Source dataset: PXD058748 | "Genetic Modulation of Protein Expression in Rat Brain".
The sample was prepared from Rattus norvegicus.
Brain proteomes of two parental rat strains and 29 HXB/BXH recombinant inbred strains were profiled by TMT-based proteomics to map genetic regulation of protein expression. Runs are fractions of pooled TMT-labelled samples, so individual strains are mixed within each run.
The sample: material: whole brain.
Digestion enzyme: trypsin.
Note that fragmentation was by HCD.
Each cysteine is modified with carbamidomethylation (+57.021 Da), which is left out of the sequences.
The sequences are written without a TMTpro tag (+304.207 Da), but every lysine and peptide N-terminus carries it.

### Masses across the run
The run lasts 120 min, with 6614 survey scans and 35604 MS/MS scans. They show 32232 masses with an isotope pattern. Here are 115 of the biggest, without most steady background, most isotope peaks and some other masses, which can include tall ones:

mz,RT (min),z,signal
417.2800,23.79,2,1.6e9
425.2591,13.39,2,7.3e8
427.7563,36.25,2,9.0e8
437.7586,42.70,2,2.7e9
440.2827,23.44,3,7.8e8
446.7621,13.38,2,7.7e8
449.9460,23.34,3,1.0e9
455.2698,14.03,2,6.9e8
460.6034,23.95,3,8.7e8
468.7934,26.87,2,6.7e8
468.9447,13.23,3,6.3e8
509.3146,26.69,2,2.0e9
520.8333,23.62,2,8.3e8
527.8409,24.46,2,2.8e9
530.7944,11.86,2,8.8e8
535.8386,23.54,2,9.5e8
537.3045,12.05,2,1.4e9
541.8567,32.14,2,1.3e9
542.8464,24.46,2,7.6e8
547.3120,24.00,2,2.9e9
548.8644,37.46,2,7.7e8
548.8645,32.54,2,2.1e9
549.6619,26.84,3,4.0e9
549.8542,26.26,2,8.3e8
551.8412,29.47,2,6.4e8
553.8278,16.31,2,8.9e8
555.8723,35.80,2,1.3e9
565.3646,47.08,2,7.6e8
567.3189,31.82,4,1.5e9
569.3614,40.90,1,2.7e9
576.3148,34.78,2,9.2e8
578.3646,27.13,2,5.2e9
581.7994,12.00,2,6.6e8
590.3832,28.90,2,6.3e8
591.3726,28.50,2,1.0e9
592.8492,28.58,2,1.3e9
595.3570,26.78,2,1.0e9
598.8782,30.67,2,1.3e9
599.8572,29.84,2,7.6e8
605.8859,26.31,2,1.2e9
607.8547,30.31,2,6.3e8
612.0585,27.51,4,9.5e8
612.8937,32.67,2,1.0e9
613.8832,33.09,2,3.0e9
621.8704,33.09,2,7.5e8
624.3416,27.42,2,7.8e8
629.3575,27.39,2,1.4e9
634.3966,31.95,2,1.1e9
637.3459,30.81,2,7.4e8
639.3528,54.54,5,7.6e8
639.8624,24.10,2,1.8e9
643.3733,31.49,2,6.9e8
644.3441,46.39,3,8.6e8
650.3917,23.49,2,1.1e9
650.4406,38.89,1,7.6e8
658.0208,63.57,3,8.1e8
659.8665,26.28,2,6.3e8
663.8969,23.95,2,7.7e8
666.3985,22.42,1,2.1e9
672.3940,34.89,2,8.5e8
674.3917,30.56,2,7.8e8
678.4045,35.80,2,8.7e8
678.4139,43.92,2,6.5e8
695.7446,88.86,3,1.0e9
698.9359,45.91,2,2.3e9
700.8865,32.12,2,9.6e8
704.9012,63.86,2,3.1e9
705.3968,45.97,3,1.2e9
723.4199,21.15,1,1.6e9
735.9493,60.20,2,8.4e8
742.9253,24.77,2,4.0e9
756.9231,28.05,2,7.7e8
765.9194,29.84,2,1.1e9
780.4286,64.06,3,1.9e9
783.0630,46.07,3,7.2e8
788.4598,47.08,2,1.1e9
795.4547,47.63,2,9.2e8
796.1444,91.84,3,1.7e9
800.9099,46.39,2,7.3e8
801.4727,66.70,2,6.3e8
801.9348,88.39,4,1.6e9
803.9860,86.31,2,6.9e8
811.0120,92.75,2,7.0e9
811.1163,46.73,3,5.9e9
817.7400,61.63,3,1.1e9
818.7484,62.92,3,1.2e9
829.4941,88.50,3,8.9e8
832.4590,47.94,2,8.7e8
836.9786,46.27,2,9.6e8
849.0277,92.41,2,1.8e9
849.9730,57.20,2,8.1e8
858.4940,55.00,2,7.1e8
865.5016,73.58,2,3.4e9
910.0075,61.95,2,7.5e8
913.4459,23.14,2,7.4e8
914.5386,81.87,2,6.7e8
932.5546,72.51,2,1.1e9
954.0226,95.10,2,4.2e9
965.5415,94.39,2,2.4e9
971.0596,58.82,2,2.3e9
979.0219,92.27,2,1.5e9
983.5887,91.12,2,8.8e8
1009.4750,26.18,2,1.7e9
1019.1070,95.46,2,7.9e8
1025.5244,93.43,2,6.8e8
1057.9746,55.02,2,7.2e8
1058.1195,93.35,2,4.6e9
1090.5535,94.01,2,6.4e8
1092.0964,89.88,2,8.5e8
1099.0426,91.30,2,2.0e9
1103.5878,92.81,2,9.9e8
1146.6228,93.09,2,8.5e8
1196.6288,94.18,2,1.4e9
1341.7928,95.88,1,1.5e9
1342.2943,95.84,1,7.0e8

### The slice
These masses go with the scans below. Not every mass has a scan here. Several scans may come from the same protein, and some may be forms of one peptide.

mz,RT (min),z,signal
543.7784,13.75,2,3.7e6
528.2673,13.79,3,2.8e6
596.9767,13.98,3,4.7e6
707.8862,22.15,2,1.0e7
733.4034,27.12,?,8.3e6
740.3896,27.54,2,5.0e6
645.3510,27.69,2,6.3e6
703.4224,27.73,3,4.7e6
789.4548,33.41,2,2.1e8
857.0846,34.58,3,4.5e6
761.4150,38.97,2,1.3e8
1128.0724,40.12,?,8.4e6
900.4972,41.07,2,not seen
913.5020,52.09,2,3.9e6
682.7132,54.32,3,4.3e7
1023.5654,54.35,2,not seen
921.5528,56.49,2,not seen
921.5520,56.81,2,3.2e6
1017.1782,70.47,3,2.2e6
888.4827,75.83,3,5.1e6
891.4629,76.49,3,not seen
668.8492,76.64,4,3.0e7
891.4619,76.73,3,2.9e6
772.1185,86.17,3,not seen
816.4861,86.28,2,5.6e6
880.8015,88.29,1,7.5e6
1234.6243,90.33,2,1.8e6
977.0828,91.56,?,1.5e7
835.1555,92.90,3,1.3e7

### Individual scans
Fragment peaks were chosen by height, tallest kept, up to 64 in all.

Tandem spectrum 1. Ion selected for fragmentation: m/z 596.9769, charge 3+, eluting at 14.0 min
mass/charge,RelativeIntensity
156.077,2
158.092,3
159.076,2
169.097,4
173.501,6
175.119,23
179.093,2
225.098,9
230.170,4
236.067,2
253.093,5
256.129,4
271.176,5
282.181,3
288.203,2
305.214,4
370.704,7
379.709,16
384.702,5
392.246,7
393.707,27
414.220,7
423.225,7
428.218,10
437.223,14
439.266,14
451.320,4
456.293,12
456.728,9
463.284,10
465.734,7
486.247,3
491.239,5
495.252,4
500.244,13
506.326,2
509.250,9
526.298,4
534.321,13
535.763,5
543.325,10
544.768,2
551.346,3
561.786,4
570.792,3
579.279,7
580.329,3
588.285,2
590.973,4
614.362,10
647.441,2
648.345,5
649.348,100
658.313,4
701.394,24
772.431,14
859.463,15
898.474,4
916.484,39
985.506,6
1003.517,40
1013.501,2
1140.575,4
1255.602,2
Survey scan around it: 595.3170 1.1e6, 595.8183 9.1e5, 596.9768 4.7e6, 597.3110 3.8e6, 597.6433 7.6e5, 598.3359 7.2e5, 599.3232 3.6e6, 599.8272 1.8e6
Fragment annotation: 158.092 = y1-NH3 | 159.076 = SA internal | 169.097 = PA internal | 175.119 = y1 | 225.098 = HS internal | 253.093 = DH internal | 256.129 = ASP internal | 271.176 = y2-NH3 | 282.181 = PAL internal | 288.203 = y2 | 305.214 = whole tag | 384.702 = b5-H2O^2 | 392.246 = b1 | 393.707 = b5^2 | 428.218 = b6-H2O^2 | 437.223 = b6^2 | 439.266 = y4-NH3 | 456.293 = y4 | 456.728 = b7-H2O^2 | 463.284 = b2 | 465.734 = b7^2 | 500.244 = b8-H2O^2 | 506.326 = a3 | 509.250 = b8^2 | 526.298 = y5-NH3 | 534.321 = b3 | 535.763 = b9-H2O^2 | 543.325 = y5 | 544.768 = b9^2 | 561.786 = y12-H2O^2 | 570.792 = y12^2 | 579.279 = b10-H2O^2 | 588.285 = b10^2 | 590.973 = p-H2O^3 | 614.362 = y6 | 649.348 = b4 | 658.313 = b12-H2O^2 | 701.394 = y7 | 772.431 = y8 | 859.463 = y9 | 898.474 = y10-H2O | 916.484 = y10 | 985.506 = y11-H2O | 1003.517 = y11 | 1140.575 = y12 | 1255.602 = y13
Assignment: SAADHSGSASASPALR 0.99
From: WD repeat-containing protein 7 (Wdr7, Q9ERH3)

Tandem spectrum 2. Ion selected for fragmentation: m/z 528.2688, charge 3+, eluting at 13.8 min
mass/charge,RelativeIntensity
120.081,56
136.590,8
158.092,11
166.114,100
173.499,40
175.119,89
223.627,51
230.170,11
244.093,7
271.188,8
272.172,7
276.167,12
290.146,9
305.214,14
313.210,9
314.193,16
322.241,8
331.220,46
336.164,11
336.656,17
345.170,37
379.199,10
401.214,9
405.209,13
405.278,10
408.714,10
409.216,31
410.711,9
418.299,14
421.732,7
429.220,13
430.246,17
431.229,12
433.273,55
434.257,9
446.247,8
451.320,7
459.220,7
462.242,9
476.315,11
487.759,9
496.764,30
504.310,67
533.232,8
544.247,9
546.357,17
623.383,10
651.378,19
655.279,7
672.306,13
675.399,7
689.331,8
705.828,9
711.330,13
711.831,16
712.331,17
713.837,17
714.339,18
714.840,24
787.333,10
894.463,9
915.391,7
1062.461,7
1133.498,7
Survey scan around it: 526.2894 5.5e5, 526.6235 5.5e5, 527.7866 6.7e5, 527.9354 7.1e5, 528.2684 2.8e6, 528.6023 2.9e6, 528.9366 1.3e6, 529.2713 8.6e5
Fragment annotation: 120.081 = immonium F | 158.092 = y1-NH3 | 166.114 = y2^2 | 175.119 = y1 | 223.627 = y3^2 | 244.093 = QD internal | 305.214 = whole tag | 313.210 = y2-H2O | 314.193 = y2-NH3 | 331.220 = y2 | 336.164 = y5-H2O^2 | 336.656 = y5-NH3^2 | 345.170 = y5^2 | 405.278 = a1 | 429.220 = y3-NH3 | 433.273 = b1 | 446.247 = y3 | 476.315 = a2 | 504.310 = b2 | 544.247 = y4-NH3 | 623.383 = a3 | 651.378 = b3 | 672.306 = y5-NH3 | 689.331 = y5 | 787.333 = y6-NH3 | 894.463 = b5 | 915.391 = y7-NH3 | 1062.461 = y8-NH3 | 1133.498 = y9-NH3
Assignment: QAFQDQDDRR 0.99
From: Gfo/Idh/MocA-like oxidoreductase domain containing 1 (Gfod1, A0ABK0L8X2)

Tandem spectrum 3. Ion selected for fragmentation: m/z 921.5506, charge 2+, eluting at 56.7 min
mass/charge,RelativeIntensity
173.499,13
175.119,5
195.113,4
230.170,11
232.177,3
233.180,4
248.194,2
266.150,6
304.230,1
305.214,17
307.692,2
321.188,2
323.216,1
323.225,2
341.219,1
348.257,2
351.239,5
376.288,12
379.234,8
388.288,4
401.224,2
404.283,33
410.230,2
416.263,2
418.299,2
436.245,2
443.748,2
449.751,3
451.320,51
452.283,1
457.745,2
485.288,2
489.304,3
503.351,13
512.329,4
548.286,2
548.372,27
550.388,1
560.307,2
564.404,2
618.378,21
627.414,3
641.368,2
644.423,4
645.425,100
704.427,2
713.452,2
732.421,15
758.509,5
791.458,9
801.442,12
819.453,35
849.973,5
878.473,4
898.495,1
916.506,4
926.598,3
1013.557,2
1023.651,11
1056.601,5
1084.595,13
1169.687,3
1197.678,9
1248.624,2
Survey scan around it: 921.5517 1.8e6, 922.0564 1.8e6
Fragment annotation: 195.113 = PP internal | 266.150 = PPA internal | 305.214 = whole tag | 376.288 = a1 | 379.234 = PPAL internal | 404.283 = b1 | 451.320 = y1 | 503.351 = b2 | 512.329 = y7^2 | 548.372 = y2 | 618.378 = b3 | 627.414 = y3-H2O | 645.425 = y3 | 704.427 = a4 | 732.421 = b4 | 758.509 = y4 | 791.458 = a5 | 801.442 = b5-H2O | 819.453 = b5 | 898.495 = b6-H2O | 916.506 = b6 | 926.598 = y6 | 1013.557 = b7 | 1023.651 = y7 | 1056.601 = a8 | 1084.595 = b8 | 1169.687 = a9 | 1197.678 = b9
Assignment: VVDNSPPALPPK 0.99
From: CRK SH3-binding GNRP (Rapgef1, F1M8L9)

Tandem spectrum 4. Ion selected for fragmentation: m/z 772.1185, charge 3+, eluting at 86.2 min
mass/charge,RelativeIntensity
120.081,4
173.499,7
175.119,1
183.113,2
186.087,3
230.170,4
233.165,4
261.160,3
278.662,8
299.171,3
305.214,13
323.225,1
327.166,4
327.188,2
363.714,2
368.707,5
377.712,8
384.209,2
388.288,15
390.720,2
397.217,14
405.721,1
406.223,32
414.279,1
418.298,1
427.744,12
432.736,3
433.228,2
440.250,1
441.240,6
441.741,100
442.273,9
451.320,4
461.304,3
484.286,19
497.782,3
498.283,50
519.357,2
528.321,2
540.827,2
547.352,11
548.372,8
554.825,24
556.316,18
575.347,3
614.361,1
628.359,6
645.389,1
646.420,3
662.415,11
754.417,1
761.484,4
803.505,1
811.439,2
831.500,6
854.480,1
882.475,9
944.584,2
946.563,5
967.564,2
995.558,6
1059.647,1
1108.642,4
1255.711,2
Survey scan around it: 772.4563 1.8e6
Fragment annotation: 120.081 = immonium F | 186.087 = GQ internal | 233.165 = LF-CO internal | 261.160 = LF internal | 278.662 = b2^2 | 299.171 = LGQ internal | 305.214 = whole tag | 327.166 = PTGA internal | 327.188 = b3^2 | 368.707 = b4-H2O^2 | 377.712 = b4^2 | 397.217 = b5-H2O^2 | 406.223 = b5^2 | 414.279 = a1 | 432.736 = b6-H2O^2 | 433.228 = b6-NH3^2 | 440.250 = PTGAI internal | 441.741 = b6^2 | 442.273 = b1 | 498.283 = b7^2 | 519.357 = NK-CO internal | 528.321 = a2 | 547.352 = NK internal | 548.372 = y2 | 554.825 = b8^2 | 556.316 = b2 | 628.359 = b9^2 | 645.389 = y3-NH3 | 646.420 = VNK internal | 662.415 = y3 | 754.417 = b4 | 761.484 = y4 | 811.439 = b5 | 831.500 = y13^2 | 854.480 = a6 | 882.475 = b6 | 946.563 = y6 | 967.564 = a7 | 995.558 = b7 | 1059.647 = y7 | 1108.642 = b8 | 1255.711 = b9
Assignment: HNPTGAILFLGQVNKP 0.99
From: Glia-derived nexin (Serpine2, P07092)

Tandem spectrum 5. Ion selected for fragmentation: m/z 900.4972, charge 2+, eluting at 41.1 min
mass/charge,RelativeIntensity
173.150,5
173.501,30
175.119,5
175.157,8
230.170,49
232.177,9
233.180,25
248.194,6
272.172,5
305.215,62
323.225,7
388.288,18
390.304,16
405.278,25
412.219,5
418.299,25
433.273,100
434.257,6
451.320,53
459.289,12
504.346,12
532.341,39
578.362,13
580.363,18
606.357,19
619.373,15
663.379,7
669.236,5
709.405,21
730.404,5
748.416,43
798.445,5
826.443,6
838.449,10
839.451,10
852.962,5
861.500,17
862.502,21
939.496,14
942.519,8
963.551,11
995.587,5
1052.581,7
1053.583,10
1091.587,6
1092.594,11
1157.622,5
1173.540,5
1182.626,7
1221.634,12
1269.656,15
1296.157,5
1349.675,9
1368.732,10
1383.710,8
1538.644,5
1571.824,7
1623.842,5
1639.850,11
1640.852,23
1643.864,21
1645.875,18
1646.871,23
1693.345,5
Fragment annotation: 305.215 = whole tag | 405.278 = a1 | 433.273 = b1 | 451.320 = y1 | 504.346 = a2 | 532.341 = b2 | 580.363 = y2 | 619.373 = b3 | 709.405 = y3 | 730.404 = b4-H2O | 748.416 = b4 | 838.449 = y4 | 839.451 = y4 13C | 861.500 = b5 | 939.496 = y5 | 1052.581 = y6 | 1091.587 = b7 | 1349.675 = b9
Assignment: QVSELTEEEK 0.99
From: Small ribosomal subunit protein uS7m (Mrps7, Q5I0K8)

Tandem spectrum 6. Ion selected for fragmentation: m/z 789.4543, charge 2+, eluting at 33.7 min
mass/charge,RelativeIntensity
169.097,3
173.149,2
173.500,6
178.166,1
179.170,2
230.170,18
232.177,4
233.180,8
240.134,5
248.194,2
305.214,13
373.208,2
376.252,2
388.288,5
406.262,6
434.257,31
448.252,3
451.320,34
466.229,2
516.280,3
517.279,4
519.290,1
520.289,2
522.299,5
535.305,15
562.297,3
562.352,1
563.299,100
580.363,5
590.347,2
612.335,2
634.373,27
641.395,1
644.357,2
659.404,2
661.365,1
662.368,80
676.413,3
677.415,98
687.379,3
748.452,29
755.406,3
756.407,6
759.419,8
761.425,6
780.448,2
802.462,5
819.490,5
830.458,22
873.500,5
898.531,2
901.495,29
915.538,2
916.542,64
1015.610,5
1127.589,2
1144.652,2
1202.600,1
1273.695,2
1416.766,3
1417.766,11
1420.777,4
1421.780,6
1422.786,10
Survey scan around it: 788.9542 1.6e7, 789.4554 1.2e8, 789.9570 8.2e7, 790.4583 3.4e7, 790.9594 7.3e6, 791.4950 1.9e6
Fragment annotation: 169.097 = PA internal | 240.134 = PAA internal | 305.214 = whole tag | 406.262 = a1 | 434.257 = b1 | 451.320 = y1 | 466.229 = PAAPE internal | 535.305 = a2 | 562.352 = y2-H2O | 563.299 = b2 | 580.363 = y2 | 634.373 = a3 | 644.357 = b3-H2O | 659.404 = y3-H2O | 662.368 = b3 | 677.415 = y3 | 748.452 = y4 | 759.419 = b4 | 780.448 = p-H2O^2 | 802.462 = y5-NH3 | 819.490 = y5 | 830.458 = b5 | 873.500 = a6 | 898.531 = y6-H2O | 901.495 = b6 | 916.542 = y6 | 1015.610 = y7 | 1127.589 = b8 | 1144.652 = y8
Assignment: EEVPAAPEK 0.99
From: Neurofilament heavy polypeptide (Nefh, P16884)

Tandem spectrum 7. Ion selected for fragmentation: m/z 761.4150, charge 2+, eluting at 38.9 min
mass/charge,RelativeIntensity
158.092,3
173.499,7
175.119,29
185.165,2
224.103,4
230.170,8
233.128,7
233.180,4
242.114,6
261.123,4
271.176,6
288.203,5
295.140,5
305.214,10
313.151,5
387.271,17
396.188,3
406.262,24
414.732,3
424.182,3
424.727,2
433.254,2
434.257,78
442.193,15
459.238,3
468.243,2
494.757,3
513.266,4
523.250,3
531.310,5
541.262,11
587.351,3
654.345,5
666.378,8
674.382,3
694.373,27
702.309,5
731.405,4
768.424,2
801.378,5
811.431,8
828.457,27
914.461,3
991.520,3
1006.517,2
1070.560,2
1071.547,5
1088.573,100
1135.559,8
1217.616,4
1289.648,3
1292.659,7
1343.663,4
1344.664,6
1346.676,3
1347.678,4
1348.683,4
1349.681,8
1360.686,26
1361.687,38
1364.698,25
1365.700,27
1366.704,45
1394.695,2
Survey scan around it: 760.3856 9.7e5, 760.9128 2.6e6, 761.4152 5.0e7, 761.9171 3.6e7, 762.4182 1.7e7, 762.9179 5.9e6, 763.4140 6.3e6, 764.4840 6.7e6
Fragment annotation: 158.092 = y1-NH3 | 175.119 = y1 | 224.103 = PGS-H2O internal | 233.128 = PY-CO internal | 242.114 = PGS internal | 261.123 = PY internal | 271.176 = y2-NH3 | 288.203 = y2 | 305.214 = whole tag | 313.151 = PGSA internal | 387.271 = y3 | 406.262 = a1 | 414.732 = y8^2 | 434.257 = b1 | 442.193 = PGSAE internal | 531.310 = b2 | 541.262 = PGSAEV internal | 587.351 = y5 | 666.378 = a3 | 674.382 = y6 | 694.373 = b3 | 731.405 = y7 | 811.431 = y8-NH3 | 828.457 = y8 | 991.520 = y9 | 1006.517 = b7 | 1070.560 = y10-H2O | 1071.547 = y10-NH3 | 1088.573 = y10 | 1135.559 = b8
Assignment: EPYPGSAEVIR 0.99
From: Neurexin-1 (Nrxn1, Q63372)

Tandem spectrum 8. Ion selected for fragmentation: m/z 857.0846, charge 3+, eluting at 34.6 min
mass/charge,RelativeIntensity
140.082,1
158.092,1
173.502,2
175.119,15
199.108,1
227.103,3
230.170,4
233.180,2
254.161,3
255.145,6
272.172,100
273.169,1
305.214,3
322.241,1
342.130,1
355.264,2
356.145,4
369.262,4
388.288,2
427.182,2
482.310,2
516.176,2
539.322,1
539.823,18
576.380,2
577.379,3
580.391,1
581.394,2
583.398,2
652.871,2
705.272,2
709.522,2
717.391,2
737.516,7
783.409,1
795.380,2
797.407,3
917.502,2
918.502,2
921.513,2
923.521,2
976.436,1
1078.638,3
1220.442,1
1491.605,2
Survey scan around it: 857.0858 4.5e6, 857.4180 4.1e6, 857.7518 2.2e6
Fragment annotation: 158.092 = y1-NH3 | 175.119 = y1 | 199.108 = PE-CO internal | 227.103 = PE internal | 254.161 = y2-H2O | 255.145 = y2-NH3 | 272.172 = y2 | 305.214 = whole tag | 342.130 = PED internal | 356.145 = PEE internal | 369.262 = b1^2 | 427.182 = PEEA internal | 482.310 = b3^2 | 516.176 = PEEC internal | 539.823 = b4^2 | 652.871 = b6^2 | 705.272 = PEEAYD internal | 709.522 = a1 | 717.391 = b7^2 | 737.516 = b1 | 797.407 = b8^2 | 976.436 = y8 | 1078.638 = b4 | 1491.605 = y12
Assignment: KPEDPEECPEEAYDPR 0.99
From: NEFA-interacting nuclear protein NIP30 (Psme3ip1, Q6AY90)

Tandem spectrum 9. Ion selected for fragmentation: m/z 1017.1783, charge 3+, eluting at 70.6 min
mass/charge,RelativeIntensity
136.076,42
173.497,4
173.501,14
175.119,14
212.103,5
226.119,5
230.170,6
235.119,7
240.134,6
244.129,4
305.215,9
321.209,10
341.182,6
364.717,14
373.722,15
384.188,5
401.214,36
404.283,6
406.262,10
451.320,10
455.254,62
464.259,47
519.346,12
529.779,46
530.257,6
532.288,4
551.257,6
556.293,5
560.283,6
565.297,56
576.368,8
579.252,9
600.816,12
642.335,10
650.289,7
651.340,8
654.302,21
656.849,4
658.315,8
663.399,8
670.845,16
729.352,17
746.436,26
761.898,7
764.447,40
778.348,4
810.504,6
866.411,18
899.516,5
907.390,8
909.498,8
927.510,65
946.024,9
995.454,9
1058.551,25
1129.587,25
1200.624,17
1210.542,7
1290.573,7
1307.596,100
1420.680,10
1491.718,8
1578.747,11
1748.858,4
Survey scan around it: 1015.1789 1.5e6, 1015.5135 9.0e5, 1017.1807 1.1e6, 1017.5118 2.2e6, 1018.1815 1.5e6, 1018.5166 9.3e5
Fragment annotation: 136.076 = immonium Y | 175.119 = y1 | 226.119 = AAT-H2O internal | 244.129 = AAT internal | 305.215 = whole tag | 384.188 = y3-NH3 | 401.214 = y3 | 406.262 = b1 | 519.346 = b2 | 530.257 = y4 | 576.368 = b3 | 579.252 = PSQEH internal | 650.289 = PSQEHA internal | 654.302 = y11^2 | 658.315 = y5 | 663.399 = b4 | 729.352 = y6 | 746.436 = b5-H2O | 764.447 = b5 | 866.411 = y7 | 899.516 = a6 | 909.498 = b6-H2O | 927.510 = b6 | 995.454 = y8 | 1058.551 = b7 | 1129.587 = b8 | 1200.624 = b9 | 1210.542 = y10 | 1290.573 = y11-NH3 | 1307.596 = y11 | 1420.680 = y12 | 1491.718 = y13 | 1578.747 = y14 | 1748.858 = y16
Assignment: TIGSTYMAATGLSAIPSQEHAQEPER 0.99
From: Adenylate cyclase type 2 (Adcy2, P26769)

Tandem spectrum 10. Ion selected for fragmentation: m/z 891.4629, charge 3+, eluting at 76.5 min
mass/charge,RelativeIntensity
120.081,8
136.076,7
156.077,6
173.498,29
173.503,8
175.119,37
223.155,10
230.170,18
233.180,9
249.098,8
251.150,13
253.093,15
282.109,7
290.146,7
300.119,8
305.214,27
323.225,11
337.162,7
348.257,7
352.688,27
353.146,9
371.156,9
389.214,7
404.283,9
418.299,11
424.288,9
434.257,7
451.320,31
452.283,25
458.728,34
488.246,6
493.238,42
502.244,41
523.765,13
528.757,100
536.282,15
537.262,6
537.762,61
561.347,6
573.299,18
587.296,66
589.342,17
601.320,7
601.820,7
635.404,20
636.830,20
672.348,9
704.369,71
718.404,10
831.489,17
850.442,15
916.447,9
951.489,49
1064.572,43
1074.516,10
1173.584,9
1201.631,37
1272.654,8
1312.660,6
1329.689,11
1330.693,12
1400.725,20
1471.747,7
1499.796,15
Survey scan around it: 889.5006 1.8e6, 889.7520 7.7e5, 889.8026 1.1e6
Fragment annotation: 120.081 = immonium F | 175.119 = y1 | 223.155 = HL-CO internal | 251.150 = HL internal | 253.093 = HD internal | 282.109 = PDS-H2O internal | 290.146 = y2 | 300.119 = PDS internal | 305.214 = whole tag | 337.162 = AQH internal | 352.688 = b3^2 | 371.156 = PDSA internal | 389.214 = y3 | 424.288 = a1 | 452.283 = b1 | 458.728 = b5^2 | 493.238 = b6-H2O^2 | 502.244 = b6^2 | 528.757 = b7-H2O^2 | 536.282 = y4 | 537.762 = b7^2 | 561.347 = a2 | 587.296 = b8^2 | 589.342 = b2 | 601.320 = y10^2 | 601.820 = y10^2 13C | 636.830 = b9^2 | 672.348 = b10^2 | 704.369 = b3 | 850.442 = y7 | 916.447 = b5 | 951.489 = y8 | 1064.572 = y9 | 1074.516 = b7 | 1173.584 = b8 | 1201.631 = y10 | 1272.654 = b9 | 1312.660 = y11-NH3 | 1329.689 = y11 | 1330.693 = y11 13C | 1400.725 = y12 | 1471.747 = b11 | 1499.796 = y13
Assignment: FHDPDSAVVAQHLTNTVFVDR 0.99
From: Serine and arginine rich splicing factor 11 (Srsf11, A0ABK0LAC0)

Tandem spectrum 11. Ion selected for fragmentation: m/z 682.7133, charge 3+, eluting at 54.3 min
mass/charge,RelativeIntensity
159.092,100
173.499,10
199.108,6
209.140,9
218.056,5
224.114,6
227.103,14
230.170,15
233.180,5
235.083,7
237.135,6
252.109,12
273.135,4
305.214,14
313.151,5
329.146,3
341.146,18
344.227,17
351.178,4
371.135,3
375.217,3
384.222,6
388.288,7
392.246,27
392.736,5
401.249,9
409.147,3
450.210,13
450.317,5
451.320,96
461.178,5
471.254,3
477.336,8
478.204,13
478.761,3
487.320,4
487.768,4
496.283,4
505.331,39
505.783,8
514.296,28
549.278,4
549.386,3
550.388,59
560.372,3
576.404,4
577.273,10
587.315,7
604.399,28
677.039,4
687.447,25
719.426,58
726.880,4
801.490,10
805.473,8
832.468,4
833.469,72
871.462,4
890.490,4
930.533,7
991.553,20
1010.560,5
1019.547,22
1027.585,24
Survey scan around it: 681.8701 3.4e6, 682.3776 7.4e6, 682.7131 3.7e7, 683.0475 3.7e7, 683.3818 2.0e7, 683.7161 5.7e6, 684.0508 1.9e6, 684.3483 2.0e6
Fragment annotation: 159.092 = immonium W | 199.108 = PE-CO internal | 209.140 = HV-CO internal | 224.114 = NH-CO internal | 227.103 = PE internal | 237.135 = HV internal | 252.109 = NH internal | 305.214 = whole tag | 329.146 = VDN internal | 341.146 = PEN internal | 344.227 = y3^2 | 351.178 = NHV internal | 392.246 = b1 | 392.736 = y4-NH3^2 | 401.249 = y4^2 | 451.320 = y1 | 477.336 = a2 | 478.204 = PENH internal | 487.320 = b2-H2O | 505.331 = b2 | 505.783 = y6-NH3^2 | 514.296 = y6^2 | 550.388 = y2 | 576.404 = a3 | 577.273 = PENHV internal | 604.399 = b3 | 677.039 = p-NH3^3 | 687.447 = y3 | 719.426 = b4 | 801.490 = y4 | 805.473 = a5 | 833.469 = b5 | 930.533 = y5 | 991.553 = a6 | 1010.560 = y6-NH3 | 1019.547 = b6 | 1027.585 = y6
Assignment: SIVDNWPENHVK 0.99
From: Malic enzyme (Me2, A0A0G2K502)

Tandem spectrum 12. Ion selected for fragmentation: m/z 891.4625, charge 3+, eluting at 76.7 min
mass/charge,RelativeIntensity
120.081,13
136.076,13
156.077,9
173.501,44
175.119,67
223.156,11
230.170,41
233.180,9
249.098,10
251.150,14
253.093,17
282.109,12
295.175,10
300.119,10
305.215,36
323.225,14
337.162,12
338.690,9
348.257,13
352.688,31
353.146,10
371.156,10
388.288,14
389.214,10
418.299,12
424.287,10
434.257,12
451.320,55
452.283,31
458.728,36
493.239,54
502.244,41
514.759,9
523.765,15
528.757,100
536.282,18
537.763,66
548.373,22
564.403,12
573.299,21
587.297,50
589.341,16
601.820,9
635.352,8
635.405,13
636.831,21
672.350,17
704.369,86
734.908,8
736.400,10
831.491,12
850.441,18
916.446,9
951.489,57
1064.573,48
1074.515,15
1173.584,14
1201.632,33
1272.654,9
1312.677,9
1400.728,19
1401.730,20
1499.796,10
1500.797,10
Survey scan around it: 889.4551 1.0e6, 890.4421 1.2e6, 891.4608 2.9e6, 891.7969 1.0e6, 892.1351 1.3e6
The same precursor as scan 10 and at about the same time. Shared peaks include that scan's y3, y4, y7, y8, y9, y10, y12 and y13.
Fragment annotation: 120.081 = immonium F | 175.119 = y1 | 223.156 = HL-CO internal | 251.150 = HL internal | 253.093 = HD internal | 282.109 = PDS-H2O internal | 295.175 = b2^2 | 300.119 = PDS internal | 305.215 = whole tag | 337.162 = AQH internal | 352.688 = b3^2 | 371.156 = PDSA internal | 389.214 = y3 | 424.287 = a1 | 452.283 = b1 | 458.728 = b5^2 | 493.239 = b6-H2O^2 | 502.244 = b6^2 | 528.757 = b7-H2O^2 | 536.282 = y4 | 537.763 = b7^2 | 587.297 = b8^2 | 589.341 = b2 | 635.352 = y5 | 636.831 = b9^2 | 672.350 = b10^2 | 704.369 = b3 | 736.400 = y6 | 850.441 = y7 | 916.446 = b5 | 951.489 = y8 | 1064.573 = y9 | 1074.515 = b7 | 1173.584 = b8 | 1201.632 = y10 | 1272.654 = b9 | 1400.728 = y12 | 1401.730 = y12 13C | 1499.796 = y13 | 1500.797 = y13 13C
Assignment: FHDPDSAVVAQHLTNTVFVDR 0.99
From: Serine and arginine rich splicing factor 11 (Srsf11, A0ABK0LAC0)

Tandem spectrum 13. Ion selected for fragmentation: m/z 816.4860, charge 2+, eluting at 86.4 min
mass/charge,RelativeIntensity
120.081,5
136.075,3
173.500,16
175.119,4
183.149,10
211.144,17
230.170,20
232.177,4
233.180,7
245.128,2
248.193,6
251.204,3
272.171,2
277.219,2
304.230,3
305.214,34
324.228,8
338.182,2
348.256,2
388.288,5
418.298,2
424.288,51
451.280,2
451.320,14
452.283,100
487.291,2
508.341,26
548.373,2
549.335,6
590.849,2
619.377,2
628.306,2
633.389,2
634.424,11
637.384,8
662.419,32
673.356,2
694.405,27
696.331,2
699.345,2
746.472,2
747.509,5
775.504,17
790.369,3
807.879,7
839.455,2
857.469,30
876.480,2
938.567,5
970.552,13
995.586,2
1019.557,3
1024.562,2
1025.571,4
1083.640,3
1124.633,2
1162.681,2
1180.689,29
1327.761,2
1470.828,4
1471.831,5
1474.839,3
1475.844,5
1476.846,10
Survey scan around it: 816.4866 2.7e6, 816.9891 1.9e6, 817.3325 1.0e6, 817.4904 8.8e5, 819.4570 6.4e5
Fragment annotation: 120.081 = immonium F | 136.075 = immonium Y | 183.149 = PL-CO internal | 211.144 = PL internal | 305.214 = whole tag | 324.228 = PLI internal | 424.288 = a1 | 451.320 = y1 | 452.283 = b1 | 487.291 = PLIY internal | 508.341 = y2 | 549.335 = b2 | 590.849 = y8^2 | 619.377 = y3-H2O | 634.424 = a3 | 637.384 = y3 | 662.419 = b3 | 673.356 = PLIYGE internal | 694.405 = y4 | 747.509 = a4 | 775.504 = b4 | 839.455 = y5-H2O | 857.469 = y5 | 938.567 = b5 | 970.552 = y6 | 995.586 = b6 | 1083.640 = y7 | 1124.633 = b7 | 1162.681 = y8-H2O | 1180.689 = y8
Assignment: FPLIYGEGK 0.99
From: Protein phosphatase 1H (Ppm1h, Q5M821)

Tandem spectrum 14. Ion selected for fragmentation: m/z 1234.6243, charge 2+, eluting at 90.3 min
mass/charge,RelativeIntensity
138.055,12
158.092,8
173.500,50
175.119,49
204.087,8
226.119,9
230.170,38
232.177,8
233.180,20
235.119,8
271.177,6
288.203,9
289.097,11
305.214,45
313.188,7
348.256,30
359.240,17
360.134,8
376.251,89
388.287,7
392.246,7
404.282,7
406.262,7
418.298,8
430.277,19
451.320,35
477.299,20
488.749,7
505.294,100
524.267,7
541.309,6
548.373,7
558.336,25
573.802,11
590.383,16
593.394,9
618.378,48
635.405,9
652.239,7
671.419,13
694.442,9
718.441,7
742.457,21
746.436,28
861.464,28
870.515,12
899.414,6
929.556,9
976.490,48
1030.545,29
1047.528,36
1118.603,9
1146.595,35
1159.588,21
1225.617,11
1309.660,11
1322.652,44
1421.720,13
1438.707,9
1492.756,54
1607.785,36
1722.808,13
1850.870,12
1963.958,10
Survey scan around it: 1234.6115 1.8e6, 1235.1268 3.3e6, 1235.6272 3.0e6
Fragment annotation: 158.092 = y1-NH3 | 175.119 = y1 | 271.177 = y2-NH3 | 288.203 = y2 | 289.097 = CQ internal | 305.214 = whole tag | 313.188 = QAI internal | 348.256 = a1 | 359.240 = y3 | 360.134 = CQA internal | 376.251 = b1 | 430.277 = y4 | 477.299 = a2 | 505.294 = b2 | 541.309 = y5-NH3 | 558.336 = y5 | 590.383 = a3 | 618.378 = b3 | 671.419 = y6 | 718.441 = a4 | 742.457 = y7 | 746.436 = b4 | 861.464 = b5 | 870.515 = y8 | 976.490 = b6 | 1030.545 = y9 | 1047.528 = b7 | 1118.603 = a8 | 1146.595 = b8 | 1159.588 = y10 | 1225.617 = p-H2O^2 | 1309.660 = b9 | 1322.652 = y11 | 1421.720 = y12 | 1438.707 = b10 | 1492.756 = y13 | 1607.785 = y14 | 1722.808 = y15 | 1850.870 = y16 | 1963.958 = y17
Assignment: AELQDDAVYECQAIQAAIR 0.99
From: Kirre like nephrin family adhesion molecule 3 (Kirrel3, A0A8I5ZQV3)

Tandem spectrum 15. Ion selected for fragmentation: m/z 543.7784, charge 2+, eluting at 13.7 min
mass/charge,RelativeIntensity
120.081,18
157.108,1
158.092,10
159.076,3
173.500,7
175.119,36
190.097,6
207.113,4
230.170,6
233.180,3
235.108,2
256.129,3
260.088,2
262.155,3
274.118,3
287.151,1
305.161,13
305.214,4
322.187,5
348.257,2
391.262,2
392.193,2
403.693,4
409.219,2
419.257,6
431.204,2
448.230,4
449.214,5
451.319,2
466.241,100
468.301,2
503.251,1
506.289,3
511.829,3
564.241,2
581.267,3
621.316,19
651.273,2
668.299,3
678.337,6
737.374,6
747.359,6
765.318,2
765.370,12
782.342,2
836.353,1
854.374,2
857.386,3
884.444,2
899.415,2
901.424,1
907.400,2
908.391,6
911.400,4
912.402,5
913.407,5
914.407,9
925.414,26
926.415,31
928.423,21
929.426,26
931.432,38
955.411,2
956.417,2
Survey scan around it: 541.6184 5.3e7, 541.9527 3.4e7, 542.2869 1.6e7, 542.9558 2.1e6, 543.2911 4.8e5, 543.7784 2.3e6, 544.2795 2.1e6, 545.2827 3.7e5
Fragment annotation: 120.081 = immonium F | 157.108 = y1-H2O | 158.092 = y1-NH3 | 175.119 = y1 | 207.113 = SF-CO internal | 235.108 = SF internal | 260.088 = SDG internal | 305.161 = y2-NH3 | 305.214 = whole tag | 322.187 = y2 | 391.262 = a1 | 392.193 = y3-NH3 | 409.219 = y3 | 419.257 = b1 | 448.230 = y4-H2O | 449.214 = y4-NH3 | 466.241 = y4 | 506.289 = b2 | 564.241 = y5-NH3 | 581.267 = y5 | 621.316 = b3 | 651.273 = y6-NH3 | 668.299 = y6 | 678.337 = b4 | 737.374 = a5 | 747.359 = b5-H2O | 765.370 = b5
Assignment: NSDGSFR 0.99
From: Plasma membrane calcium-transporting ATPase 1 (Atp2b1, P11505)

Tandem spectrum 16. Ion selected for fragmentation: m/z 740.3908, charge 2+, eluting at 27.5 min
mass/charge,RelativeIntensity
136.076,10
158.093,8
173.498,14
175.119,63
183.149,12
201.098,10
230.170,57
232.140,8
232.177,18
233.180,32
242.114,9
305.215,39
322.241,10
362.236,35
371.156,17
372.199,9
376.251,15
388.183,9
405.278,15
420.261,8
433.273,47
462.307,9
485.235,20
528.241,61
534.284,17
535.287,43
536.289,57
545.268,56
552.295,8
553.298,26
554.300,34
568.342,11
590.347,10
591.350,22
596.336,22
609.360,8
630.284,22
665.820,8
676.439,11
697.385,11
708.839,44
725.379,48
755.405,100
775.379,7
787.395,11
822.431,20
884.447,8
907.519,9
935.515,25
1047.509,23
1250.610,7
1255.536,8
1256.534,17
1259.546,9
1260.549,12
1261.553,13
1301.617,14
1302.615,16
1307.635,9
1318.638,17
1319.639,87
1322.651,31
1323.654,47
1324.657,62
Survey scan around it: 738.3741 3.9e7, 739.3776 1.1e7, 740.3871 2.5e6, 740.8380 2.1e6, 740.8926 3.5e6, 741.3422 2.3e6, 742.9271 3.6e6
Fragment annotation: 136.076 = immonium Y | 158.093 = y1-NH3 | 175.119 = y1 | 242.114 = PGS internal | 305.215 = whole tag | 371.156 = PGSE internal | 405.278 = a1 | 433.273 = b1 | 528.241 = y5-NH3 | 545.268 = y5 | 568.342 = a2 | 596.336 = b2 | 697.385 = a3 | 725.379 = b3 | 755.405 = y7 | 822.431 = b4 | 884.447 = y8 | 907.519 = a5 | 935.515 = b5 | 1047.509 = y9
Assignment: QYEPIPGSER 0.99
From: Complement C8 alpha chain (C8a, D3ZWD6)

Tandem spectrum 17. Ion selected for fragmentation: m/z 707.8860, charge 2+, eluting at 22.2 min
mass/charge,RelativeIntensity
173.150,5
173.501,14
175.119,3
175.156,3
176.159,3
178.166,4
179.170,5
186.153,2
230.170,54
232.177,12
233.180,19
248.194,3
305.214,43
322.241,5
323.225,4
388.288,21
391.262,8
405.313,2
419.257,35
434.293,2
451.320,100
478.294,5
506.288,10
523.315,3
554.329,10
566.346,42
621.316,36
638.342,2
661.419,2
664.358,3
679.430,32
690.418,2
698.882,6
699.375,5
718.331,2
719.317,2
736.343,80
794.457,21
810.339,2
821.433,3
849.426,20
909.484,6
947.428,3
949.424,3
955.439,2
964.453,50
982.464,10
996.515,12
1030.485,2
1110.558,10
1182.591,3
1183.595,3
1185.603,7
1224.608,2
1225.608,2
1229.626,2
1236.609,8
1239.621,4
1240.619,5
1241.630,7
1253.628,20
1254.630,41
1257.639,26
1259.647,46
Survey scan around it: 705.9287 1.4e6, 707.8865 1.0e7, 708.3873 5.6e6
Fragment annotation: 305.214 = whole tag | 391.262 = a1 | 419.257 = b1 | 434.293 = y1-NH3 | 451.320 = y1 | 478.294 = a2 | 506.288 = b2 | 566.346 = y2 | 621.316 = b3 | 661.419 = y3-H2O | 679.430 = y3 | 698.882 = p-H2O^2 | 699.375 = p-NH3^2 | 718.331 = b4-H2O | 719.317 = b4-NH3 | 736.343 = b4 | 794.457 = y4 | 821.433 = a5 | 849.426 = b5 | 909.484 = y5 | 947.428 = b6-NH3 | 964.453 = b6 | 996.515 = y6
Assignment: NSDDIDK 0.99
From: Kelch-like protein 11 (Klhl11, D3ZPJ1)

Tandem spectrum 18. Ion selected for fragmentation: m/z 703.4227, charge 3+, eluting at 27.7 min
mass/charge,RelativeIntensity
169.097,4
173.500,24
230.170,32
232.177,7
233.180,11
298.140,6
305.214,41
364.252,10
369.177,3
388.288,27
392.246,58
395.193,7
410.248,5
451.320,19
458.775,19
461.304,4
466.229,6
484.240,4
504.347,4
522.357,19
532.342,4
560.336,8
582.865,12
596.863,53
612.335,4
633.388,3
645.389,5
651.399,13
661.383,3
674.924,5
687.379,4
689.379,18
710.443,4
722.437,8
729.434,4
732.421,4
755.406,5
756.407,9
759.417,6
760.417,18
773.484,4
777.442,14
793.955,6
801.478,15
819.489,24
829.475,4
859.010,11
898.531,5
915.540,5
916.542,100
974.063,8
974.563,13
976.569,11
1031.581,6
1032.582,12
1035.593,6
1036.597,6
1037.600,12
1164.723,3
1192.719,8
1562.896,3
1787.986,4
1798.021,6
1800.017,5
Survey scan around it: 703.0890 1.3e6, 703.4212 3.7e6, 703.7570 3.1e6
Fragment annotation: 169.097 = PA internal | 298.140 = PAE internal | 305.214 = whole tag | 364.252 = a1 | 369.177 = PAEA internal | 392.246 = b1 | 395.193 = PPAE internal | 410.248 = y5^2 | 451.320 = y1 | 458.775 = y6^2 | 461.304 = a2 | 466.229 = PPAEA internal | 504.347 = y2-H2O | 522.357 = y2 | 532.342 = a3 | 560.336 = b3 | 596.863 = b6^2 | 633.388 = y3-H2O | 645.389 = b7^2 | 651.399 = y3 | 661.383 = a4 | 674.924 = y7^2 | 689.379 = b4 | 710.443 = y8^2 | 722.437 = y4 | 729.434 = b9^2 | 732.421 = a5 | 760.417 = b5 | 793.955 = b10^2 | 801.478 = y5-H2O | 819.489 = y5 | 829.475 = b11^2 | 859.010 = y11^2 | 898.531 = y6-H2O | 916.542 = y6 | 1164.723 = a6 | 1192.719 = b6
Assignment: SPAEAKPPAEAK 0.99
From: Neurofilament heavy polypeptide (Nefh, P16884)

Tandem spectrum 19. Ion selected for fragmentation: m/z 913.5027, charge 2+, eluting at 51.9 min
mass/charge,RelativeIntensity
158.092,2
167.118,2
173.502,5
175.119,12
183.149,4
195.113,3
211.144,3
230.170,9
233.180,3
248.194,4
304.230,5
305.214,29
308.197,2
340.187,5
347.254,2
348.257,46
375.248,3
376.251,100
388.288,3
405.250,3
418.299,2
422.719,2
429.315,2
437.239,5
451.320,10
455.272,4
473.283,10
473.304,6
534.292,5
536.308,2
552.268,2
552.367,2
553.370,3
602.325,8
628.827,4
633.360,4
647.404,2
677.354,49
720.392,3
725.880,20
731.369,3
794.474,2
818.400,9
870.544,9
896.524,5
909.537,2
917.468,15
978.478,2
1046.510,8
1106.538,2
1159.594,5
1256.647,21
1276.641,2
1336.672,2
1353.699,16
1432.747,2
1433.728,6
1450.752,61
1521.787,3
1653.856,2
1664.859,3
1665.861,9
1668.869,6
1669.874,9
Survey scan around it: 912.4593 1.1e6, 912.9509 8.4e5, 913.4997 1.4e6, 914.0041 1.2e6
Fragment annotation: 158.092 = y1-NH3 | 167.118 = PP-CO internal | 175.119 = y1 | 183.149 = PL-CO internal | 195.113 = PP internal | 211.144 = PL internal | 305.214 = whole tag | 308.197 = PPL internal | 340.187 = PLE internal | 348.257 = a1 | 376.251 = b1 | 405.250 = PPPL internal | 437.239 = PPLE internal | 455.272 = y4-H2O | 473.283 = y4 | 473.304 = b2 | 534.292 = PPPLE internal | 536.308 = PPLEV internal | 602.325 = y5 | 628.827 = y11^2 | 633.360 = PPPLEV internal | 677.354 = y12^2 | 725.880 = y13^2 | 731.369 = y6 | 818.400 = y7 | 909.537 = b6 | 917.468 = y8 | 1046.510 = y9 | 1159.594 = y10 | 1256.647 = y11 | 1336.672 = y12-NH3 | 1432.747 = y13-H2O | 1433.728 = y13-NH3 | 1450.752 = y13
Assignment: APPPLEVSEEQVAR 0.99
From: Ubiquitin-associated domain-containing protein 2 (Ubac2, F7FKE7)

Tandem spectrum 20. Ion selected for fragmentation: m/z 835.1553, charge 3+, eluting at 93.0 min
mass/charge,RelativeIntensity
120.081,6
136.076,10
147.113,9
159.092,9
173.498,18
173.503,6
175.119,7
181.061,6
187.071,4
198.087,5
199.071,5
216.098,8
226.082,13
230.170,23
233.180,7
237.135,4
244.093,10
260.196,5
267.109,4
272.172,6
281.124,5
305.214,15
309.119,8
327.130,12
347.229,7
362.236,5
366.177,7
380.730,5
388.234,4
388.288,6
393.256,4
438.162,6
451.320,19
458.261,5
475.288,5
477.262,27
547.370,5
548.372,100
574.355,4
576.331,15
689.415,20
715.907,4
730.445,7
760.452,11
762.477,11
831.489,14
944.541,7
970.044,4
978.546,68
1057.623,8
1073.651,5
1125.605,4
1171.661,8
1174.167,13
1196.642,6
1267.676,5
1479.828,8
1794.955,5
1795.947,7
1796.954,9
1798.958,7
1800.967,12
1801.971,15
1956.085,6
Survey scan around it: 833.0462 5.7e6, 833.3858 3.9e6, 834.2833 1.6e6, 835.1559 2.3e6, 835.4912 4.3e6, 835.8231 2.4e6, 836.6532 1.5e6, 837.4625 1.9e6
Fragment annotation: 159.092 = immonium W | 305.214 = whole tag | 362.236 = b1 | 451.320 = y1 | 477.262 = b2 | 548.372 = y2 | 576.331 = b3 | 689.415 = b4 | 715.907 = b11^2 | 760.452 = b5 | 831.489 = b6 | 978.546 = b16^2 | 1073.651 = y7 | 1956.085 = b16
Assignment: GDVLAAWSGIRPLVTDPK 0.99
From: Glycerol-3-phosphate dehydrogenase, mitochondrial (Gpd2, P35571)

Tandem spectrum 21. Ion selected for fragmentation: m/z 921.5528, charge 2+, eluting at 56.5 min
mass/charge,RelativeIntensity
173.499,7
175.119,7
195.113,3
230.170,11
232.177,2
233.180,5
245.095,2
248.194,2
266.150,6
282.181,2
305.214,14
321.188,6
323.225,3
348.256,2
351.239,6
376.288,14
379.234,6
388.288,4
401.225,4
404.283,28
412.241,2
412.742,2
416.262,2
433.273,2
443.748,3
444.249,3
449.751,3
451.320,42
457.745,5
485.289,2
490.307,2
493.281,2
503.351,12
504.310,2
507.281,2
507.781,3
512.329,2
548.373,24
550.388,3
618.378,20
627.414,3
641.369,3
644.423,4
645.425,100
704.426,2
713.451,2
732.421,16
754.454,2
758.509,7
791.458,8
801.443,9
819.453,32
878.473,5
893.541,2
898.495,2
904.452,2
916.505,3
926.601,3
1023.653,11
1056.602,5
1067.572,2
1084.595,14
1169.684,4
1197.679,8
The same precursor as scan 3 and at about the same time. Shared peaks include scan 3's b9, y1, y2, y3, y4, y6, y7 and y7^2.
Fragment annotation: 195.113 = PP internal | 266.150 = PPA internal | 282.181 = PAL internal | 305.214 = whole tag | 376.288 = a1 | 379.234 = PPAL internal | 404.283 = b1 | 451.320 = y1 | 503.351 = b2 | 512.329 = y7^2 | 548.373 = y2 | 618.378 = b3 | 627.414 = y3-H2O | 645.425 = y3 | 704.426 = a4 | 732.421 = b4 | 758.509 = y4 | 791.458 = a5 | 801.443 = b5-H2O | 819.453 = b5 | 898.495 = b6-H2O | 916.505 = b6 | 926.601 = y6 | 1023.653 = y7 | 1056.602 = a8 | 1067.572 = b8-NH3 | 1084.595 = b8 | 1169.684 = a9 | 1197.679 = b9
Assignment: VVDNSPPALPPK 0.99
From: CRK SH3-binding GNRP (Rapgef1, F1M8L9)

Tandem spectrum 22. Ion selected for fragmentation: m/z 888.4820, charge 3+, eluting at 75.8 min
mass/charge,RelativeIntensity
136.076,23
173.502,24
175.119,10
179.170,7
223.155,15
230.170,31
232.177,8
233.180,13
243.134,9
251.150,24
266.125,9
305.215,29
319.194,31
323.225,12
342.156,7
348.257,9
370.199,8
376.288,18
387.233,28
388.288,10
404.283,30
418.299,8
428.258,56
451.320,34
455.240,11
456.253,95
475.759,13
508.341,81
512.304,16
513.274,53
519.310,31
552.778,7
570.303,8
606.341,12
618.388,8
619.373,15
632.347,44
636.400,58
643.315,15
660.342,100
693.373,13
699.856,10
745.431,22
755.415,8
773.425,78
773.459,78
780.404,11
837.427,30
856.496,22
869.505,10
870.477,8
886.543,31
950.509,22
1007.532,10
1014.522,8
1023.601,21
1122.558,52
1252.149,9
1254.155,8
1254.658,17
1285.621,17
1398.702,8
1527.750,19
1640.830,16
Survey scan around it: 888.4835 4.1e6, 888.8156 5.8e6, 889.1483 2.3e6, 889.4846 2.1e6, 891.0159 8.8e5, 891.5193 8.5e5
Fragment annotation: 136.076 = immonium Y | 223.155 = LH-CO internal | 243.134 = LE internal | 251.150 = LH internal | 266.125 = HQ internal | 305.215 = whole tag | 376.288 = a1 | 387.233 = y4^2 | 404.283 = b1 | 451.320 = y1 | 508.341 = y2 | 512.304 = y6^2 | 519.310 = b2 | 606.341 = b3 | 618.388 = y3-H2O | 619.373 = y3-NH3 | 636.400 = y3 | 693.373 = b4 | 773.459 = y4 | 780.404 = b5 | 837.427 = b6 | 886.543 = y5 | 950.509 = b7 | 1007.532 = b8 | 1014.522 = b16^2 | 1023.601 = y6 | 1122.558 = b9 | 1285.621 = b10 | 1398.702 = b11 | 1527.750 = b12 | 1640.830 = b13
Assignment: VDSSSGLGDYLELHIHQGK 0.99
From: Neurexin-1 (Nrxn1, Q63372)

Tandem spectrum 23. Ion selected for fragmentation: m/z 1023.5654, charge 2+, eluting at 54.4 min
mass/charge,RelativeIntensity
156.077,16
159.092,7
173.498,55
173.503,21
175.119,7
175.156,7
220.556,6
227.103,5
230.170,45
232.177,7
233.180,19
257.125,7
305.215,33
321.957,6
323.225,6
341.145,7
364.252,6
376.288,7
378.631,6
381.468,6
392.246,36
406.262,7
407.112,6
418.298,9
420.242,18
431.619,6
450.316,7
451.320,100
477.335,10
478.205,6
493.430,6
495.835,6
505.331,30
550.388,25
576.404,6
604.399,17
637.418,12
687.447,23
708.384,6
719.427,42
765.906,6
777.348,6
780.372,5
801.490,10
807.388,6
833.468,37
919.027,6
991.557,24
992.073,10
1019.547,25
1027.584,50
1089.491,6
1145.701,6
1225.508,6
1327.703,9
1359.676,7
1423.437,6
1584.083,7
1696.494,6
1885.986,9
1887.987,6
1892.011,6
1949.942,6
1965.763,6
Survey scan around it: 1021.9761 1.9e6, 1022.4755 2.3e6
Same neutral mass as scan 11, in a different charge state and at about the same time. Shared peaks include that scan's b4, b5, b6, y1, y2, y3, y4 and y6.
Fragment annotation: 159.092 = immonium W | 227.103 = PE internal | 305.215 = whole tag | 341.145 = PEN internal | 364.252 = a1 | 392.246 = b1 | 451.320 = y1 | 477.335 = a2 | 478.205 = PENH internal | 505.331 = b2 | 550.388 = y2 | 576.404 = a3 | 604.399 = b3 | 687.447 = y3 | 719.427 = b4 | 801.490 = y4 | 833.468 = b5 | 991.557 = a6 | 1019.547 = b6 | 1027.584 = y6 | 1327.703 = y8 | 1359.676 = b9
Assignment: SIVDNWPENHVK 0.99
From: Malic enzyme (Me2, A0A0G2K502)

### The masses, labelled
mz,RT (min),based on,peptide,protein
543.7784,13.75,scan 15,NSDGSFR,Atp2b1
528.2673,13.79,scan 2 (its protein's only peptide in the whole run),QAFQDQDDRR,Gfod1 (rests on one peptide)
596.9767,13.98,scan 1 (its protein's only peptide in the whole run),SAADHSGSASASPALR,Wdr7 (rests on one peptide)
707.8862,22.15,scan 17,NSDDIDK,Klhl11
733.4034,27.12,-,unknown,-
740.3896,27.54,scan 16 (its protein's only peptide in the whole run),QYEPIPGSER,C8a (rests on one peptide)
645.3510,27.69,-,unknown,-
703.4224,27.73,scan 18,SPAEAKPPAEAK,Nefh
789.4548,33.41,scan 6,EEVPAAPEK,Nefh
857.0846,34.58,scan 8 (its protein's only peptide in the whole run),KPEDPEECPEEAYDPR,Psme3ip1 (rests on one peptide)
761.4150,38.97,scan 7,EPYPGSAEVIR,Nrxn1
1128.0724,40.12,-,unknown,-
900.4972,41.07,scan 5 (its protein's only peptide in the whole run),QVSELTEEEK,Mrps7 (rests on one peptide)
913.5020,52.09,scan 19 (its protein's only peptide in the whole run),APPPLEVSEEQVAR,Ubac2 (rests on one peptide)
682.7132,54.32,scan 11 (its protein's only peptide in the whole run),SIVDNWPENHVK,Me2 (rests on one peptide)
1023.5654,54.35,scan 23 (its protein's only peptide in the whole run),SIVDNWPENHVK,Me2 (rests on one peptide)
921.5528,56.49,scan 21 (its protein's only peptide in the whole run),VVDNSPPALPPK,Rapgef1 (rests on one peptide)
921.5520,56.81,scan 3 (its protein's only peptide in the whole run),VVDNSPPALPPK,Rapgef1 (rests on one peptide)
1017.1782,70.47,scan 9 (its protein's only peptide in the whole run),TIGSTYMAATGLSAIPSQEHAQEPER,Adcy2 (rests on one peptide)
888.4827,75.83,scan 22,VDSSSGLGDYLELHIHQGK,Nrxn1
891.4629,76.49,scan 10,FHDPDSAVVAQHLTNTVFVDR,Srsf11
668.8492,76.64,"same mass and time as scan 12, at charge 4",FHDPDSAVVAQHLTNTVFVDR,Srsf11
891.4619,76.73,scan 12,FHDPDSAVVAQHLTNTVFVDR,Srsf11
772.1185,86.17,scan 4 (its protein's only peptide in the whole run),HNPTGAILFLGQVNKP,Serpine2 (rests on one peptide)
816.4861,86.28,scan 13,FPLIYGEGK,Ppm1h
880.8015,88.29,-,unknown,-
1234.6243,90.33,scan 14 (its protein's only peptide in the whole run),AELQDDAVYECQAIQAAIR,Kirrel3 (rests on one peptide)
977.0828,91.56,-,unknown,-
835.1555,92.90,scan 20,GDVLAAWSGIRPLVTDPK,Gpd2

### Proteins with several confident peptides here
- Scans 6 and 18: 2 peptides of Neurofilament heavy polypeptide (Nefh, P16884). These scans cover residues 720-731 and 994-1002 of its 1072 residues.
- Scans 7 and 22: 2 peptides of Neurexin-1 (Nrxn1, Q63372). These scans cover residues 1191-1209 and 1438-1448 of its 1530 residues.